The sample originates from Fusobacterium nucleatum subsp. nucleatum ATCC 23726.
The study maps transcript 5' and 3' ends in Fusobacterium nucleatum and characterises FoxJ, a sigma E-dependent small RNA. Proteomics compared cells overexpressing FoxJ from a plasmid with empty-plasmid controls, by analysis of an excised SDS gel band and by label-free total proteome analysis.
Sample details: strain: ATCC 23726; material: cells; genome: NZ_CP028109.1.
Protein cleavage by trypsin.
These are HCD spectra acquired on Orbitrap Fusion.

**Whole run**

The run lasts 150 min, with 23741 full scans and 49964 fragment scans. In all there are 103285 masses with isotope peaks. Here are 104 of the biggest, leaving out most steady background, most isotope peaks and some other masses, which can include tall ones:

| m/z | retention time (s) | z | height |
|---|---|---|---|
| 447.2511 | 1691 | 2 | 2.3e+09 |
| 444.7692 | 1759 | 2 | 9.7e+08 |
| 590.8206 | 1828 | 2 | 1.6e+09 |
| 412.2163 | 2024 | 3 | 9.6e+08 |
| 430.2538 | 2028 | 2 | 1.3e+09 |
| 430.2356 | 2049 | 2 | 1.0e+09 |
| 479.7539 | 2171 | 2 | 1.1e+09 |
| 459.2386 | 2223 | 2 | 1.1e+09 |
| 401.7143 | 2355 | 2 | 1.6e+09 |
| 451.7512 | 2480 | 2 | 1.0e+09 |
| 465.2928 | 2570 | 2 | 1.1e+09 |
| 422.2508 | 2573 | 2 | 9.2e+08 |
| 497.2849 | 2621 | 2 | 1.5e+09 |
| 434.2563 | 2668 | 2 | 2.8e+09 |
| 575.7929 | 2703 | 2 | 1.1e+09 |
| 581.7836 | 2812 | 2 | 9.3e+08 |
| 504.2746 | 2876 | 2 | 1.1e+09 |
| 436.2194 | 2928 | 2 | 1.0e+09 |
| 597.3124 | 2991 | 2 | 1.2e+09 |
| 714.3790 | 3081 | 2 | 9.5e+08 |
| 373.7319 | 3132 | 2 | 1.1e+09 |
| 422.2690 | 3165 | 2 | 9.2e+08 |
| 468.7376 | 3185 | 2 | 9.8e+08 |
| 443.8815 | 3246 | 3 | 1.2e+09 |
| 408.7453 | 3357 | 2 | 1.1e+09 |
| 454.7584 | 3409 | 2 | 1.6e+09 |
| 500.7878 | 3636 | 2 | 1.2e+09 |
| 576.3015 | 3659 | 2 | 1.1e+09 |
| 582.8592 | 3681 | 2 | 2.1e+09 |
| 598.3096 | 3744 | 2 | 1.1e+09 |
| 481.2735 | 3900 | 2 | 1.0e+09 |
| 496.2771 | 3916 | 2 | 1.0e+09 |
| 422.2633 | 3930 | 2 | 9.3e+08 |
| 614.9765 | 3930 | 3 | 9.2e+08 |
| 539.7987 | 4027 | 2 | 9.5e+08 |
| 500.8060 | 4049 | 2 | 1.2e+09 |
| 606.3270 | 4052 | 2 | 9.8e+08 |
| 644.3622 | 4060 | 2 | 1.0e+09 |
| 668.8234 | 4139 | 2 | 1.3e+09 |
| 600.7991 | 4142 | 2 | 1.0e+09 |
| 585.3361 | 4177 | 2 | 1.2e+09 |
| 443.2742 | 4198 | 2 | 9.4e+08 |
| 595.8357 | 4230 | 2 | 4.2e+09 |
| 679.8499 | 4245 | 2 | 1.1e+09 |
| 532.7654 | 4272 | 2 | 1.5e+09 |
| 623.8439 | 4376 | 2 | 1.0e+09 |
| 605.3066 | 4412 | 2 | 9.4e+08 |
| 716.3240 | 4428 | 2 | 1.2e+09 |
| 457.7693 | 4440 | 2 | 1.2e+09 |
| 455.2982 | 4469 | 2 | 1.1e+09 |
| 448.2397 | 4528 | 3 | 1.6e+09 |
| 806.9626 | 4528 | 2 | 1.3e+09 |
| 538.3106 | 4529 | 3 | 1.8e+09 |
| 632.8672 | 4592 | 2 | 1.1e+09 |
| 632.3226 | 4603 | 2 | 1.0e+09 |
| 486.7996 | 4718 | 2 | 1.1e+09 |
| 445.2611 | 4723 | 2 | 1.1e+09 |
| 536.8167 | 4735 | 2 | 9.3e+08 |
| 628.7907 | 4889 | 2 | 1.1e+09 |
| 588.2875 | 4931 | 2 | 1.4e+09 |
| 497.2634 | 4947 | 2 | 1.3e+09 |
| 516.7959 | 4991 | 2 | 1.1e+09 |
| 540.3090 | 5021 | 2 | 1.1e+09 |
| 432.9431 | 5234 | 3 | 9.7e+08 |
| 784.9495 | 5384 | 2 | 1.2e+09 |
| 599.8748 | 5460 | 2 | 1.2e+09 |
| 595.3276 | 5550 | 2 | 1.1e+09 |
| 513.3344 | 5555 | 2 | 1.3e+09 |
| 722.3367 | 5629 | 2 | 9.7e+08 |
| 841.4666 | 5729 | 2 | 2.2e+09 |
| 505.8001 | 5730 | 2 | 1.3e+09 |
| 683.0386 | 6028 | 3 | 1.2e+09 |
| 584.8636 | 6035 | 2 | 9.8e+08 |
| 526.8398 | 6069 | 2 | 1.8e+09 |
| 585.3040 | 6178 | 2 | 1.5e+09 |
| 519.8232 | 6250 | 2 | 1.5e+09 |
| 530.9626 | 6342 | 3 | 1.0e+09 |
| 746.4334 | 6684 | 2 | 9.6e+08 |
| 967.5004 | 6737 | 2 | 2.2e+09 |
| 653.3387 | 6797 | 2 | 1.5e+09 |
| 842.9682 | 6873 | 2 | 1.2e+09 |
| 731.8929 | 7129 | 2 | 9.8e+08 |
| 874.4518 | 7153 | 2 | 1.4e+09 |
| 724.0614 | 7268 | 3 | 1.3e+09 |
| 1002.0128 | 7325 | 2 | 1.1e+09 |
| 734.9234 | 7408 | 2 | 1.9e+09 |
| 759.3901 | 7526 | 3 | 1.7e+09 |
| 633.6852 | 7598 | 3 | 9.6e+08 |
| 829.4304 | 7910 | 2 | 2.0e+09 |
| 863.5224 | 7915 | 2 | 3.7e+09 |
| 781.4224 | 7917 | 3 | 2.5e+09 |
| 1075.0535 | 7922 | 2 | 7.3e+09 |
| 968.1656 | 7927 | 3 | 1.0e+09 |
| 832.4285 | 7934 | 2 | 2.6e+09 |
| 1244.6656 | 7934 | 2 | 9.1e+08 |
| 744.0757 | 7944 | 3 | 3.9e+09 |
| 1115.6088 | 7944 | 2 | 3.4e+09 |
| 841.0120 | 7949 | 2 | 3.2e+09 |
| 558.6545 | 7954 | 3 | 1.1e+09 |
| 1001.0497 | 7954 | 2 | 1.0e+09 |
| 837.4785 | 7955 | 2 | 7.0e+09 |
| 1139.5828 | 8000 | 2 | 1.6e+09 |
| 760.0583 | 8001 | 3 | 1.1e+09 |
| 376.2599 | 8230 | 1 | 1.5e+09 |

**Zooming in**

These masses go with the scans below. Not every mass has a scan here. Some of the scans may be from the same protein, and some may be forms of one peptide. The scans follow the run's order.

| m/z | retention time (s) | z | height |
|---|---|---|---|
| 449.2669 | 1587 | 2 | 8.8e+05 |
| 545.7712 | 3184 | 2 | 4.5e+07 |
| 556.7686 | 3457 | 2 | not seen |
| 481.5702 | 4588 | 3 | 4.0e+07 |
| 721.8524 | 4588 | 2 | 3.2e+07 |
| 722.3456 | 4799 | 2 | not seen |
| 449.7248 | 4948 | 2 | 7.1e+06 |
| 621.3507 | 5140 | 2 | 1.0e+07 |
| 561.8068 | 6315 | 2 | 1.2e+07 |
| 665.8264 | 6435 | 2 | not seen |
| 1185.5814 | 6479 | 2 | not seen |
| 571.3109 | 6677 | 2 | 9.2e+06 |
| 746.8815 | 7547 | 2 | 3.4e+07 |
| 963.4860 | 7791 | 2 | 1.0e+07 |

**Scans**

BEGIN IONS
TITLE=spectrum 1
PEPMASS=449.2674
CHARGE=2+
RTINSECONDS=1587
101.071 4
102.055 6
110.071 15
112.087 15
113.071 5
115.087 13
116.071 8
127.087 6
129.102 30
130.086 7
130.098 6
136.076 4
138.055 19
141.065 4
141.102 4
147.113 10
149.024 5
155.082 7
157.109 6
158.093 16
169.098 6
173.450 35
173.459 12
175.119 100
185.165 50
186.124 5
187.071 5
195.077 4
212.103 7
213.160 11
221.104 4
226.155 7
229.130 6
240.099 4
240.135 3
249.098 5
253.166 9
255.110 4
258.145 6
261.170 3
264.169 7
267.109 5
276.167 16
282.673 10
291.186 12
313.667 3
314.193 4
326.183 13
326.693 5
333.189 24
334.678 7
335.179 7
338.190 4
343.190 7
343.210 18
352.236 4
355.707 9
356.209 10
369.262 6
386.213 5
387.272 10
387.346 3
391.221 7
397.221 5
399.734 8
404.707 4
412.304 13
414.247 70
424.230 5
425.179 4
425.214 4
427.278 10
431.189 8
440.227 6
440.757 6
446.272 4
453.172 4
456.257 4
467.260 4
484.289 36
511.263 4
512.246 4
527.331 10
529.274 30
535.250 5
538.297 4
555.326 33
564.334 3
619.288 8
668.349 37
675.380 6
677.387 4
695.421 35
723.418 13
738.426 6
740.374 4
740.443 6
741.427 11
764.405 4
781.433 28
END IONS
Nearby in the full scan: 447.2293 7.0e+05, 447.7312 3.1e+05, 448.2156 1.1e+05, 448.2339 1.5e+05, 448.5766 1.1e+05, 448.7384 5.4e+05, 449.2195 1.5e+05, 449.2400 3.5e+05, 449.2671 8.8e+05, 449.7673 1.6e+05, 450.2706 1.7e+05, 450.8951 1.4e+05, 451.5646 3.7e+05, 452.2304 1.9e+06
Peptide: VLRDAPAR
P(correct): 99%
Protein: TetR family transcriptional regulator (HMPREF0397_0081, D5RA46)
Annotation:
y1: 175.12
y3: 343.21
y4: 414.25
y5: 529.27
y6^2+: 343.19
y7^2+: 399.73
b2: 213.16
b3: 369.26
b4: 484.29
b5: 555.33
b6^2+: 326.69
b7: 723.42
y1-H2O: 157.11
y1-NH3: 158.09
y2-NH3: 229.13
y3-NH3: 326.18
y4-NH3: 397.22
y5-H2O: 511.26
y5-NH3: 512.25
y6-NH3: 668.35
y6-NH3^2+: 334.68
y7-NH3: 781.43
y7-NH3^2+: 391.22
b3-NH3: 352.24
b4-NH3: 467.26
b5-NH3: 538.30
a2: 185.17
a5: 527.33
a7: 695.42
prec-NH3^2+: 440.76
internal AP-CO: 141.10
internal AP: 169.10
internal DA: 187.07
internal APA: 240.14
internal RDAP: 440.23
internal LRDA: 456.26
R-NH3 immonium: 112.09

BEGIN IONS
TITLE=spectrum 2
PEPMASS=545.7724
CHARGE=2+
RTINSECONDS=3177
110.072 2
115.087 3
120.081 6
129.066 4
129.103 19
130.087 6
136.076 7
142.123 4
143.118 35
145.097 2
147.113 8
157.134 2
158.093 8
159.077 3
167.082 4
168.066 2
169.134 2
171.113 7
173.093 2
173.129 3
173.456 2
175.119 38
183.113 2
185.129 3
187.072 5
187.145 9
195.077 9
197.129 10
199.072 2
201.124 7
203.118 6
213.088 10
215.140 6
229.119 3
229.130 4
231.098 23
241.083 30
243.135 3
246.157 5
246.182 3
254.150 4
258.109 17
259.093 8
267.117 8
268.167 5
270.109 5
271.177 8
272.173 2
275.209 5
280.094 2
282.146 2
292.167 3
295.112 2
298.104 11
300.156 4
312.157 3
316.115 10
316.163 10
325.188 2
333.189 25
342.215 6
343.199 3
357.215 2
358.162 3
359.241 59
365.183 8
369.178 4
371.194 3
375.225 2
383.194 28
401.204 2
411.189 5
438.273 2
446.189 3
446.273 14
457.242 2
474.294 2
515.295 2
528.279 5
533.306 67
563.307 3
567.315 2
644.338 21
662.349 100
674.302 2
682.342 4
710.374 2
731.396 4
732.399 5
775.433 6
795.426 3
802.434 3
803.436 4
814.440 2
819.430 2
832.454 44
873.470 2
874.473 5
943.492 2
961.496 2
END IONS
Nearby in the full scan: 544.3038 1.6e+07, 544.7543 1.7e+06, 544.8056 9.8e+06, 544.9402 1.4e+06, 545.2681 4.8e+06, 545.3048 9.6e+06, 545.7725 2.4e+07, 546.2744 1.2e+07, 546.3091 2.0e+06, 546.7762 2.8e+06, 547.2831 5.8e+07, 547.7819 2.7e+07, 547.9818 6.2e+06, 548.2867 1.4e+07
Peptide: EEGIESISAR
P(correct): 99%
Protein: TetR family transcriptional regulator (HMPREF0397_0081, D5RA46)
Annotation:
y1: 175.12
y2: 246.16
y3: 333.19
y4: 446.27
y5: 533.31
y6: 662.35
y7: 775.43
y8: 832.45
y9: 961.50
b2: 259.09
b3: 316.12
y1-NH3: 158.09
y2-NH3: 229.13
y3-NH3: 316.16
y5-H2O: 515.30
y6-H2O: 644.34
y8-H2O: 814.44
y9-H2O: 943.49
b2-H2O: 241.08
b3-H2O: 298.10
b4-H2O: 411.19
a2: 231.10
internal GI-CO: 143.12
internal SA: 159.08
internal GI: 171.11
internal SI-CO: 173.13
internal SI-H2O: 183.11
internal EG: 187.07
internal SI: 201.12
internal IE: 243.14
internal EGI-H2O: 282.15
internal EGI: 300.16
Looks chimeric with: LTAAGAEVEVK (2+), giving y1 147.11, b2 215.14, y2 246.18, b4 357.22, y3 375.23, y4 474.29, y7 731.40, y8 802.43, y9 873.47

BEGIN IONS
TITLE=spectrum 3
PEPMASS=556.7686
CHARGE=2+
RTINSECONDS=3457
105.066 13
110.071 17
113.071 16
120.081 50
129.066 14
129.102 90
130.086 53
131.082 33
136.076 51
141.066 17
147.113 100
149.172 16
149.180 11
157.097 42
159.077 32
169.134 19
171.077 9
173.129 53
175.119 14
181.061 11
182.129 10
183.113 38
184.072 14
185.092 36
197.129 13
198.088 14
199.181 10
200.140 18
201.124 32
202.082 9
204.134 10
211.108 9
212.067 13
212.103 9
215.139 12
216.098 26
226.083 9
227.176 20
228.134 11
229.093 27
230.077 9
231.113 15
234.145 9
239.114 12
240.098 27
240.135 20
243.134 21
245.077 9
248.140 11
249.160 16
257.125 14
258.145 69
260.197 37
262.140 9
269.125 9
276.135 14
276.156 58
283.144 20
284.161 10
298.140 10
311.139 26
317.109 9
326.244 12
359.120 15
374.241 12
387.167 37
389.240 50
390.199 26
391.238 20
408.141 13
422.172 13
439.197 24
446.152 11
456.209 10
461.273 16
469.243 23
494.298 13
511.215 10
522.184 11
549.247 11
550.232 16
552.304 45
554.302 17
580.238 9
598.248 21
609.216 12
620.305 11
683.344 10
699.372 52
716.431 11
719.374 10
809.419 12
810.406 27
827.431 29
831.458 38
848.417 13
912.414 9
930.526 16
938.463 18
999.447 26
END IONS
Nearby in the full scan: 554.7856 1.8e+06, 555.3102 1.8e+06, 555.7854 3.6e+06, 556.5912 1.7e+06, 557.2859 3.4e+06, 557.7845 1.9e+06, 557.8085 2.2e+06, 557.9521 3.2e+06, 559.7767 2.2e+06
Peptide: ISNDEYMIK
P(correct): 40%
Alternative assignments: LSNDEYMLK - 40%; LSNDEYMIK - 15%
The sequence fits with Ile and with Leu.
Protein: AAA-ATPase-like domain-containing protein (HMPREF0397_1923, D5RFD8)
Annotation, assuming the first:
y1: 147.11
y2: 260.20
y3: 391.24
y4: 554.30
y5: 683.34
y7: 912.41
y8: 999.45
b2: 201.12
y1-H2O: 129.10
y1-NH3: 130.09
b2-H2O: 183.11
b3-NH3: 298.14
a2: 173.13
internal SND: 317.11
internal NDE: 359.12
internal DEY: 408.14
internal SNDE: 446.15
internal NDEY: 522.18
Y immonium: 136.08

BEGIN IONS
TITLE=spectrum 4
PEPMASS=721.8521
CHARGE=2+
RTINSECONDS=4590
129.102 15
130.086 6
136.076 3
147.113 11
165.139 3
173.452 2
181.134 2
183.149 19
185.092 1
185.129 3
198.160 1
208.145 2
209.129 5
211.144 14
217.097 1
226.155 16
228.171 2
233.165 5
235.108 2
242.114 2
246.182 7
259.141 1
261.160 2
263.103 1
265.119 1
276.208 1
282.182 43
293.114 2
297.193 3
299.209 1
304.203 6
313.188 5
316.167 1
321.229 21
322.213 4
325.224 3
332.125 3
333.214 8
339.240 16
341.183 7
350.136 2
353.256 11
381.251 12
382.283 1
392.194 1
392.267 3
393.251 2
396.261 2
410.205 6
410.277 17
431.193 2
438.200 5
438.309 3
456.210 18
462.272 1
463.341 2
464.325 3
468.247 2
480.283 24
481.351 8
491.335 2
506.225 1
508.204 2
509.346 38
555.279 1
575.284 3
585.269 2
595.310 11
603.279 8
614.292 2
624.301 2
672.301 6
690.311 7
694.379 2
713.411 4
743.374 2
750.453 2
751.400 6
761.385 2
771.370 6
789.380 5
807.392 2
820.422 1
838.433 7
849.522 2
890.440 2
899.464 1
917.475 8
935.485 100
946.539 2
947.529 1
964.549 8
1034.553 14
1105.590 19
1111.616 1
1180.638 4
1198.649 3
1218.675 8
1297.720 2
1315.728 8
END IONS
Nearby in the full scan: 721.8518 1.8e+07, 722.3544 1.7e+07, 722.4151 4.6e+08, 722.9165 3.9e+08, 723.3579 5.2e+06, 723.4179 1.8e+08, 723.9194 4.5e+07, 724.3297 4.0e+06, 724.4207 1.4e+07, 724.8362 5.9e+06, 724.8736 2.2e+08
Peptide: LFYEYIENHSK
P(correct): 90%
Protein: TetR family transcriptional regulator (HMPREF0397_0081, D5RA46)
Annotation:
y1: 147.11
y5: 614.29
y7: 890.44
b2: 261.16
y1-H2O: 129.10
y1-NH3: 130.09
a2: 233.17
Y immonium: 136.08
Looks chimeric with: KPIAVPSGVDFSVK (2+), giving b2 226.16, y2 246.18, y3 333.21, b3 339.24, b4 410.28, y4 480.28, b5 509.35, y5 595.31, y6 694.38, b8 750.45, y7 751.40, y8 838.43, b9 849.52, y9 935.49, b10 964.55, y10 1034.55, y11 1105.59, b11 1111.62, b12 1198.65, y12 1218.68, b13 1297.72, y13 1315.73

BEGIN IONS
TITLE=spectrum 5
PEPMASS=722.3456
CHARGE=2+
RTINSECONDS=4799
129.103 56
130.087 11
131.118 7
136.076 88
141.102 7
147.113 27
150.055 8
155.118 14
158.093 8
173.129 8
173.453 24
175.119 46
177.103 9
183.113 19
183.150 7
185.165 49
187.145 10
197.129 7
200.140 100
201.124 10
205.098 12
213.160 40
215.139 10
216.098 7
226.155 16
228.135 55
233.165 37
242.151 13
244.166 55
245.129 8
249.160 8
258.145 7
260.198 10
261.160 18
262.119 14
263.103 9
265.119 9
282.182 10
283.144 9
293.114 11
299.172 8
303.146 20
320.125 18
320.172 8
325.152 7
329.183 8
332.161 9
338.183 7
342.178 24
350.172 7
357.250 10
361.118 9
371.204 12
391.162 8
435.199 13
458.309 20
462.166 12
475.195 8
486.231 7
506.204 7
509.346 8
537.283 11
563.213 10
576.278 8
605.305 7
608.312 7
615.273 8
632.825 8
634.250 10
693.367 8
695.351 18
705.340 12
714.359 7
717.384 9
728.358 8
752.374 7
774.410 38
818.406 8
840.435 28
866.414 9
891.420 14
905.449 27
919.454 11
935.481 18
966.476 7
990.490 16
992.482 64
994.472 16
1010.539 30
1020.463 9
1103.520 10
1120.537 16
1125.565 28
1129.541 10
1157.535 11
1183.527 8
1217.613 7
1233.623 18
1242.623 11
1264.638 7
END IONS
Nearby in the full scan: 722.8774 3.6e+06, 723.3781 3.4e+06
Relative to scan 4, the neutral mass is about 0.99 Da heavier. Shared peaks include that scan's b2 and y1. Shifted by that mass: that scan's y5 to 615.27, y7 to 891.42.
Peptide: LFYEYIEN(deam)HSK
P(correct): 90%
Protein: TetR family transcriptional regulator (HMPREF0397_0081, D5RA46)
Annotation:
y1: 147.11
y3: 371.20
y4: 486.23
y5: 615.27
y6: 728.36
y7: 891.42
y8: 1020.46
y9: 1183.53
b2: 261.16
y1-H2O: 129.10
y1-NH3: 130.09
a2: 233.17
Y immonium: 136.08

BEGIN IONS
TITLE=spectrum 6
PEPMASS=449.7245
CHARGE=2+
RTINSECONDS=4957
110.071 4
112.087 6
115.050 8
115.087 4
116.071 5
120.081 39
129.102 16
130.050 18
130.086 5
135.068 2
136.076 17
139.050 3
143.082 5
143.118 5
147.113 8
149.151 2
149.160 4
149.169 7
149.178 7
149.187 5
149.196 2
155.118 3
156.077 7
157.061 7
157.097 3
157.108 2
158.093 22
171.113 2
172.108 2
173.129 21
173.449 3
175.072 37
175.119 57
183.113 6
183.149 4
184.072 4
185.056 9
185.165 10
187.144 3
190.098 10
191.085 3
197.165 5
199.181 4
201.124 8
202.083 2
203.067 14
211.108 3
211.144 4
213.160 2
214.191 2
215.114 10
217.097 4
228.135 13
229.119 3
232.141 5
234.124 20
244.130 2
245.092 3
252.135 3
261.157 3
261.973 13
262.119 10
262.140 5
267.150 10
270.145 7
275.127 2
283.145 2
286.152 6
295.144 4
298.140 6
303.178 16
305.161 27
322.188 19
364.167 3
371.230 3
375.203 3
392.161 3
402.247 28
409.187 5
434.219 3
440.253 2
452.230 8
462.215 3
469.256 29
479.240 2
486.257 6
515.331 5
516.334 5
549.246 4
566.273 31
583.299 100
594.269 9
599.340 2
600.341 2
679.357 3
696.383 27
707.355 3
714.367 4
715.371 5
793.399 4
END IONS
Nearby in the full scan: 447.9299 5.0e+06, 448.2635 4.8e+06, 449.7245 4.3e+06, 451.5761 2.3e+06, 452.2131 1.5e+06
Peptide: DSINFFR
P(correct): 99%
Protein: AAA-ATPase-like domain-containing protein (HMPREF0397_1923, D5RFD8)
Annotation:
y1: 175.12
y2: 322.19
y3: 469.26
y4: 583.30
y5: 696.38
b2: 203.07
y1-H2O: 157.11
y1-NH3: 158.09
y2-NH3: 305.16
y3-NH3: 452.23
y4-NH3: 566.27
y5-NH3: 679.36
b2-H2O: 185.06
b3-H2O: 298.14
a2: 175.07
internal SI-CO: 173.13
internal SI-H2O: 183.11
internal SI: 201.12
internal IN: 228.14
internal NF-CO: 234.12
internal NF: 262.12
internal FF-CO: 267.15
internal FF: 295.14
internal INF: 375.20
internal NFF: 409.19
R-NH3 immonium: 112.09
F immonium: 120.08

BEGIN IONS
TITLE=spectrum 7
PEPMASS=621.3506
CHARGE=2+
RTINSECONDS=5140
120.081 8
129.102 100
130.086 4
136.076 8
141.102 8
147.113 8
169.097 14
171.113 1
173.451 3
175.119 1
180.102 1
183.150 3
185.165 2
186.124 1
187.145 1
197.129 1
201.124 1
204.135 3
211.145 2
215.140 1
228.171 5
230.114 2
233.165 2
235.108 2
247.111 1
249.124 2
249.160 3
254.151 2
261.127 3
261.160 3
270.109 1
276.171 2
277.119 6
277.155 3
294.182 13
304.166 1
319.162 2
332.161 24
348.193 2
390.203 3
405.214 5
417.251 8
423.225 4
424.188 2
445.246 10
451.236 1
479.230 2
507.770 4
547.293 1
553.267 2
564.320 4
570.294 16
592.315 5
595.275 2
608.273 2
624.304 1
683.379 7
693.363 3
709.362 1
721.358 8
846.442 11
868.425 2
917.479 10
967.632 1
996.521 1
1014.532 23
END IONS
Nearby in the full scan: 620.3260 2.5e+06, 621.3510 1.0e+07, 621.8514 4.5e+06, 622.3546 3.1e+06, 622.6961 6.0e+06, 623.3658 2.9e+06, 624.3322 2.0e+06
Peptide: VKPAYIFEFK
P(correct): 99%
Protein: AAA-ATPase-like domain-containing protein (HMPREF0397_1923, D5RFD8)
Annotation:
y1: 147.11
y2: 294.18
y3: 423.23
y4: 570.29
y5: 683.38
y6: 846.44
y7: 917.48
y8: 1014.53
y8^2+: 507.77
b2: 228.17
y1-H2O: 129.10
y1-NH3: 130.09
y2-H2O: 276.17
y2-NH3: 277.16
y3-H2O: 405.21
y4-NH3: 553.27
y8-H2O: 996.52
b2-NH3: 211.15
internal PAY: 332.16
internal AYI: 348.19
internal IFE: 390.20
internal FEF: 424.19
internal PAYI: 445.25
internal PAYIF: 592.32
internal PAYIFE: 721.36
F immonium: 120.08
Y immonium: 136.08

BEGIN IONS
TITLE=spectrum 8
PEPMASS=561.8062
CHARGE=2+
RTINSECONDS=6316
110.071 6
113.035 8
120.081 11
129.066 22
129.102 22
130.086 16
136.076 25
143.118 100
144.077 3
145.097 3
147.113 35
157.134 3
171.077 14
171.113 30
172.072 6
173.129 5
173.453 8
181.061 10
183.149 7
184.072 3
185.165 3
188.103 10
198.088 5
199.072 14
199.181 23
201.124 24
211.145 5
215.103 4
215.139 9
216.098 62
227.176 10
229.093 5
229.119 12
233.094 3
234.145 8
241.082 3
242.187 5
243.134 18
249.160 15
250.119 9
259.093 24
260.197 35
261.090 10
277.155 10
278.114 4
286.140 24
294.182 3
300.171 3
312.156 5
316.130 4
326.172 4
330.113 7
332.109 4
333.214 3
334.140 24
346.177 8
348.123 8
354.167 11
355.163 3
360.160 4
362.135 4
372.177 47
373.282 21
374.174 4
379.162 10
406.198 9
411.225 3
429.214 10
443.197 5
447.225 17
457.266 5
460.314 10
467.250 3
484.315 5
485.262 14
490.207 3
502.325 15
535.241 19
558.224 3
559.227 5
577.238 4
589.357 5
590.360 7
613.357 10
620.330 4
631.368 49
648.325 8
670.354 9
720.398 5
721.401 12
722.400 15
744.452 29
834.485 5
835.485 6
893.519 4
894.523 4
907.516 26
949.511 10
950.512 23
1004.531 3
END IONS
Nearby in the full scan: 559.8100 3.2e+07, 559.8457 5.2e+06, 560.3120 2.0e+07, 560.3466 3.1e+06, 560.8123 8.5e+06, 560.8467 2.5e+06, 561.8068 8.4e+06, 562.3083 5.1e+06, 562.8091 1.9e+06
Peptide: TNYIEELLK
P(correct): 70%
Alternative assignments: TNYIEELIK - 25%
The sequence fits with Ile and with Leu.
Protein: AAA-ATPase-like domain-containing protein (HMPREF0397_1923, D5RFD8)
Annotation, assuming the first:
y1: 147.11
y2: 260.20
y3: 373.28
y4: 502.33
y5: 631.37
y6: 744.45
y7: 907.52
b2: 216.10
b3: 379.16
y1-H2O: 129.10
y1-NH3: 130.09
y2-H2O: 242.19
y4-H2O: 484.32
y5-H2O: 613.36
y8-NH3: 1004.53
b2-H2O: 198.09
b2-NH3: 199.07
b3-NH3: 362.14
a2: 188.10
internal IEE-H2O: 354.17
internal IEE: 372.18
internal YIE: 406.20
internal IEEL: 485.26
internal YIEE: 535.24
Y immonium: 136.08

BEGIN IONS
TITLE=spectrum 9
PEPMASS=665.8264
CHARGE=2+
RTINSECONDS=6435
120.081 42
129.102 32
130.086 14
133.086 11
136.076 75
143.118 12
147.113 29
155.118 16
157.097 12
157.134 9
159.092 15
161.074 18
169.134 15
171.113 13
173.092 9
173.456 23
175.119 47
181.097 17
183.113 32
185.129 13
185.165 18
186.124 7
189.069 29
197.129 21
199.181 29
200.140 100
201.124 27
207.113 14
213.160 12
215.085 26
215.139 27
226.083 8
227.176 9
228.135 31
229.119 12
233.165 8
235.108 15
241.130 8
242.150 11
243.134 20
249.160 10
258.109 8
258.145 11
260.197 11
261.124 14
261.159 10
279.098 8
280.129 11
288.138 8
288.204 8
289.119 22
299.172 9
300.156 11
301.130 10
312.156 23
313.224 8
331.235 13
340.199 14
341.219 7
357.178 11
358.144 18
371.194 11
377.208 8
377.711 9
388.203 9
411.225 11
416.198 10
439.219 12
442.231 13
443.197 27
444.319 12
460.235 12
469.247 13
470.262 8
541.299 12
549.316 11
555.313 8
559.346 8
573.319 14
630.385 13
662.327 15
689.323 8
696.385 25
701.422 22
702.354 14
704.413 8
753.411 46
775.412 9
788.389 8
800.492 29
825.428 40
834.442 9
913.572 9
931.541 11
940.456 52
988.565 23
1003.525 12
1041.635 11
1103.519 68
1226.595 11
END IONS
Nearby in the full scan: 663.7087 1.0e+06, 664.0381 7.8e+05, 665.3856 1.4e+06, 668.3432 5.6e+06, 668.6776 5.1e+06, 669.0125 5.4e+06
Peptide: NLYDEFNFIR
P(correct): 99%
Protein: AAA-ATPase-like domain-containing protein (HMPREF0397_1923, D5RFD8)
Annotation:
y1: 175.12
y2: 288.20
y4: 549.32
y5: 696.39
y6: 825.43
y7: 940.46
y8: 1103.52
b2: 228.14
a2: 200.14
F immonium: 120.08
Y immonium: 136.08

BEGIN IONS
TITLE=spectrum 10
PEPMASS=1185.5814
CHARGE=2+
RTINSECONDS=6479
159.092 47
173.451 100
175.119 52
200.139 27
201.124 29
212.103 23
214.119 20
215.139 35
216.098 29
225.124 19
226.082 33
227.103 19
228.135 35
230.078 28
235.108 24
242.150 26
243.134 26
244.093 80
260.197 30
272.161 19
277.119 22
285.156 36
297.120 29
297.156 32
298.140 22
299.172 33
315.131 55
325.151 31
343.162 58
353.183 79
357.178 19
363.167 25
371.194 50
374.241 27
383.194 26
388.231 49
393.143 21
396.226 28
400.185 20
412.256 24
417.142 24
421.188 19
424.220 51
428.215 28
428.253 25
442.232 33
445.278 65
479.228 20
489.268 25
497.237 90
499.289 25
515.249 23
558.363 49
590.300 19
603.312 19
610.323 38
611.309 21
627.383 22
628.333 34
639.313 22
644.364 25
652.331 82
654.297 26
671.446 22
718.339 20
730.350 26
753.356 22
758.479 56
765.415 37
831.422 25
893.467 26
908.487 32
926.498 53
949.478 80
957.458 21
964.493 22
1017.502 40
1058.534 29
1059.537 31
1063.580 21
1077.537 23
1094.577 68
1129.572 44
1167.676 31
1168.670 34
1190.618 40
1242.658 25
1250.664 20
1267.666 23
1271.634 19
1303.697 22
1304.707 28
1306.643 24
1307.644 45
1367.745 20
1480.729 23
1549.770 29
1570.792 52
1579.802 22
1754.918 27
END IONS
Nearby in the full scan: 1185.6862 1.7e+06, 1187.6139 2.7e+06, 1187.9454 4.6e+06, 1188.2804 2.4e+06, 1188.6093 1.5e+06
Peptide: ELQAYWVNTSDNALIYDNLK
P(correct): 99%
Protein: AAA-ATPase-like domain-containing protein (HMPREF0397_1923, D5RFD8)
Annotation:
y2: 260.20
y3: 374.24
y4: 489.27
y5: 652.33
y6: 765.42
y9: 1063.58
y13: 1480.73
y14: 1579.80
b2: 243.13
b3: 371.19
b4: 442.23
b2-H2O: 225.12
b3-H2O: 353.18
b4-H2O: 424.22
a2: 215.14
W immonium: 159.09

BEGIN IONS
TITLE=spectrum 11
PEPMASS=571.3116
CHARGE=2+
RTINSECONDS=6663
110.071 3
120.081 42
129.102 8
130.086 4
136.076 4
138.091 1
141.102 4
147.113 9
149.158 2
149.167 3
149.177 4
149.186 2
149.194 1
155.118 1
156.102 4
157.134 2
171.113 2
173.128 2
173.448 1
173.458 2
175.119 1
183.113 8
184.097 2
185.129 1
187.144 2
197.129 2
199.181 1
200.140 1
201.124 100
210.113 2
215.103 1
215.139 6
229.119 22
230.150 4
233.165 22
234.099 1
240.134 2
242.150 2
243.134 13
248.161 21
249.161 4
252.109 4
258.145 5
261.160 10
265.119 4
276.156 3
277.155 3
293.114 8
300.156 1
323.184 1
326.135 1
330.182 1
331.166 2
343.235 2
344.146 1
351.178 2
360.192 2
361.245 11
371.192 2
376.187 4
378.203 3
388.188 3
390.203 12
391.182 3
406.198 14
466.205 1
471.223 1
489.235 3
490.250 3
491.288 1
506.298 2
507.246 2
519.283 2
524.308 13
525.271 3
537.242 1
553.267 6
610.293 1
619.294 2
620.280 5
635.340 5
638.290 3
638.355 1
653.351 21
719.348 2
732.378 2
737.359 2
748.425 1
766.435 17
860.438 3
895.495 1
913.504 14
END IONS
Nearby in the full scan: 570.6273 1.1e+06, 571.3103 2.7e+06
Peptide: DLFIEYLTK
P(correct): 99%
Protein: TetR family transcriptional regulator (HMPREF0397_0081, D5RA46)
Annotation:
y1: 147.11
y2: 248.16
y3: 361.25
y4: 524.31
y5: 653.35
y6: 766.44
y7: 913.50
b2: 229.12
b3: 376.19
y1-H2O: 129.10
y1-NH3: 130.09
y2-H2O: 230.15
y3-H2O: 343.24
y4-H2O: 506.30
y5-H2O: 635.34
y6-H2O: 748.43
y7-H2O: 895.50
a2: 201.12
internal LT-CO: 187.14
internal LT-H2O: 197.13
internal LT: 215.14
internal LF-CO: 233.17
internal IE: 243.13
internal YL-CO: 249.16
internal LF: 261.16
internal EY-CO: 265.12
internal YL: 277.16
internal EY: 293.11
internal YLT-H2O: 360.19
internal YLT: 378.20
internal IEY-H2O: 388.19
internal FIE: 390.20
internal IEY: 406.20
internal EYLT: 507.25
internal IEYL: 519.28
internal FIEY: 553.27
F immonium: 120.08
Y immonium: 136.08

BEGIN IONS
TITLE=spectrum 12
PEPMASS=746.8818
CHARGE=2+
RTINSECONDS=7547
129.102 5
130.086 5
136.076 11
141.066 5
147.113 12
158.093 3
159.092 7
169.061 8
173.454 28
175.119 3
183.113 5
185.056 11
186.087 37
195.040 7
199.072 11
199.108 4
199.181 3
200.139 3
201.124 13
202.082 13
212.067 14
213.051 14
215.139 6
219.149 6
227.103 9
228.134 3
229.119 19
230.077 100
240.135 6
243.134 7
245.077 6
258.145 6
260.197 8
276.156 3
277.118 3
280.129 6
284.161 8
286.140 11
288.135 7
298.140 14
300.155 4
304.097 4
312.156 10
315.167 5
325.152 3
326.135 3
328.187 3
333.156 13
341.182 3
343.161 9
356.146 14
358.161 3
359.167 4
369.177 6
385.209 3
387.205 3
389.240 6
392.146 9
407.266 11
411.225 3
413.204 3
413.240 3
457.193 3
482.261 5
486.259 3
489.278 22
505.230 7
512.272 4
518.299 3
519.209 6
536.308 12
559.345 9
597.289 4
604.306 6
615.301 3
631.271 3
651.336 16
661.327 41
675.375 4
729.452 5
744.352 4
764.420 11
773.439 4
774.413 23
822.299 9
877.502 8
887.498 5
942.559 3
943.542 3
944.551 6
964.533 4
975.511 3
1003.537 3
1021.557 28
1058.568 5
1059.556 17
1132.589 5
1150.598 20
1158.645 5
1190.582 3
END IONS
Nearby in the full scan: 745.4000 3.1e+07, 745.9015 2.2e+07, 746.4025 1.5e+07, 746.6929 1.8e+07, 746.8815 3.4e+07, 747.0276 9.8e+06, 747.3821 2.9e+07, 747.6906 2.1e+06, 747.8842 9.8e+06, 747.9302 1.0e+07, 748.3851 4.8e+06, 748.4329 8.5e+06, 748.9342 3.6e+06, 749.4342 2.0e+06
Peptide: DNIEGSLIDEFLK
P(correct): 99%
Protein: TetR family transcriptional regulator (HMPREF0397_0081, D5RA46)
Annotation:
y1: 147.11
y2: 260.20
y3: 407.27
y4: 536.31
y5: 651.34
y6: 764.42
y7: 877.50
y8: 964.53
y9: 1021.56
y10: 1150.60
b2: 230.08
b3: 343.16
y1-H2O: 129.10
y1-NH3: 130.09
y4-H2O: 518.30
y9-H2O: 1003.54
y10-H2O: 1132.59
b2-H2O: 212.07
b2-NH3: 213.05
b3-H2O: 325.15
b3-NH3: 326.14
a2: 202.08
a3: 315.17
internal GSL-H2O: 240.14
internal GSL: 258.15
internal IEG: 300.16
internal IDE: 358.16
internal DEF: 392.15
internal IDEF: 505.23
Looks chimeric with: ANFVDGLVDGLLEK (2+), giving b2 186.09, y2 276.16, b3 333.16, y3 389.24, y5 559.35, y7 773.44, y9 943.54, y10 1058.57

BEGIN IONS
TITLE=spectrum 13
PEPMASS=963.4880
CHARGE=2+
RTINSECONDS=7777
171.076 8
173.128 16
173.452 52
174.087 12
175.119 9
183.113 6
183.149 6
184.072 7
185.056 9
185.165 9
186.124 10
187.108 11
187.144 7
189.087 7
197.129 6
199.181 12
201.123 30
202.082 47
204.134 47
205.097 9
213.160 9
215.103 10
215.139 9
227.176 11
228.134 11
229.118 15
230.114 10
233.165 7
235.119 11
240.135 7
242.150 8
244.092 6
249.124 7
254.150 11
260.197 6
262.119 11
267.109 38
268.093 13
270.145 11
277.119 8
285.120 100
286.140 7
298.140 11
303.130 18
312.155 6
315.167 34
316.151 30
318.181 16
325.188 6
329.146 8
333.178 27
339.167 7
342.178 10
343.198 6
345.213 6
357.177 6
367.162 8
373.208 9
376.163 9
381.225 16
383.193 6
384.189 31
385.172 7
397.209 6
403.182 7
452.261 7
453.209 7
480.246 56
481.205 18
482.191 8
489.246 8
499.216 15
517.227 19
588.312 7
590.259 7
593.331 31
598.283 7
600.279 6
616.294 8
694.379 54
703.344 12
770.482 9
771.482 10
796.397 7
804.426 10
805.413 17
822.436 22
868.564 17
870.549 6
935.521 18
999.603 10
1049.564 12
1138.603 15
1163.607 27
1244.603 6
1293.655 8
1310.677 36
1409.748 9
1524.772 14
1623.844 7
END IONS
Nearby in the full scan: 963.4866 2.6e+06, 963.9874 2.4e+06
Peptide: NSTVDVFNNLQTLFEGK
P(correct): 99%
Protein: AAA-ATPase-like domain-containing protein (HMPREF0397_1923, D5RFD8)
Annotation:
y2: 204.13
y3: 333.18
y4: 480.25
y5: 593.33
y6: 694.38
y7: 822.44
y8: 935.52
y9: 1049.56
y10: 1163.61
y11: 1310.68
y12: 1409.75
y13: 1524.77
y14: 1623.84
b2: 202.08
b3: 303.13
b5: 517.23
b6: 616.29
y2-H2O: 186.12
y2-NH3: 187.11
y3-H2O: 315.17
y3-NH3: 316.15
y7-H2O: 804.43
y7-NH3: 805.41
y11-NH3: 1293.66
b2-H2O: 184.07
b2-NH3: 185.06
b3-H2O: 285.12
b4-H2O: 384.19
b4-NH3: 385.17
b5-H2O: 499.22
b6-H2O: 598.28
a2: 174.09
internal ST-H2O: 171.08
internal TV-CO: 173.13
internal TV-H2O: 183.11
internal TL-CO: 187.14
internal ST: 189.09
internal TL-H2O: 197.13
internal TV: 201.12
internal VD: 215.10
internal TL: 215.14
internal NL: 228.13
internal QT: 230.11
internal LQ: 242.15
internal FE-CO: 249.12
internal FN: 262.12
internal FE: 277.12
internal LQT-H2O: 325.19
internal NNL: 342.18
internal LQT: 343.20
internal FNN: 376.16
internal STVD: 403.18
internal FNNL: 489.25

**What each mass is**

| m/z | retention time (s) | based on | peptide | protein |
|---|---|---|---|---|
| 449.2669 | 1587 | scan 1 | VLRDAPAR | TetR family transcriptional regulator (D5RA46) |
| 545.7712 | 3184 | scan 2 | EEGIESISAR | TetR family transcriptional regulator (D5RA46) |
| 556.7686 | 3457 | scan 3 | ISNDEYMIK (I or L uncertain) | AAA-ATPase-like domain-containing protein (D5RFD8) |
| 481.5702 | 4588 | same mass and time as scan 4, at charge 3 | LFYEYIENHSK | TetR family transcriptional regulator (D5RA46) |
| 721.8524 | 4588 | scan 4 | LFYEYIENHSK | TetR family transcriptional regulator (D5RA46) |
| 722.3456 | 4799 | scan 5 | LFYEYIEN(deam)HSK | TetR family transcriptional regulator (D5RA46) |
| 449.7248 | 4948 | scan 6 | DSINFFR | AAA-ATPase-like domain-containing protein (D5RFD8) |
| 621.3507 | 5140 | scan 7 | VKPAYIFEFK | AAA-ATPase-like domain-containing protein (D5RFD8) |
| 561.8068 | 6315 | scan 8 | TNYIEELLK (I or L uncertain) | AAA-ATPase-like domain-containing protein (D5RFD8) |
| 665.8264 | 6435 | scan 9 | NLYDEFNFIR | AAA-ATPase-like domain-containing protein (D5RFD8) |
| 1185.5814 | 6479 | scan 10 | ELQAYWVNTSDNALIYDNLK | AAA-ATPase-like domain-containing protein (D5RFD8) |
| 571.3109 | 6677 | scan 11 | DLFIEYLTK | TetR family transcriptional regulator (D5RA46) |
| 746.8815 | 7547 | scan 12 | DNIEGSLIDEFLK | TetR family transcriptional regulator (D5RA46) |
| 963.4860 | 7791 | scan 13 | NSTVDVFNNLQTLFEGK | AAA-ATPase-like domain-containing protein (D5RFD8) |

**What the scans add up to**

- Scans 1, 2, 4, 5, 11 and 12: 5 peptides of TetR family transcriptional regulator (HMPREF0397_0081, D5RA46). These scans cover residues 22-31, 64-72, 104-116 and 170-188 of its 188 residues.
- Scans 3, 6, 7, 8, 9, 10 and 13: 7 peptides of AAA-ATPase-like domain-containing protein (HMPREF0397_1923, D5RFD8). These scans cover residues 53-61, 145-154, 218-224, 325-361, 398-406 and 507-516 of its 571 residues.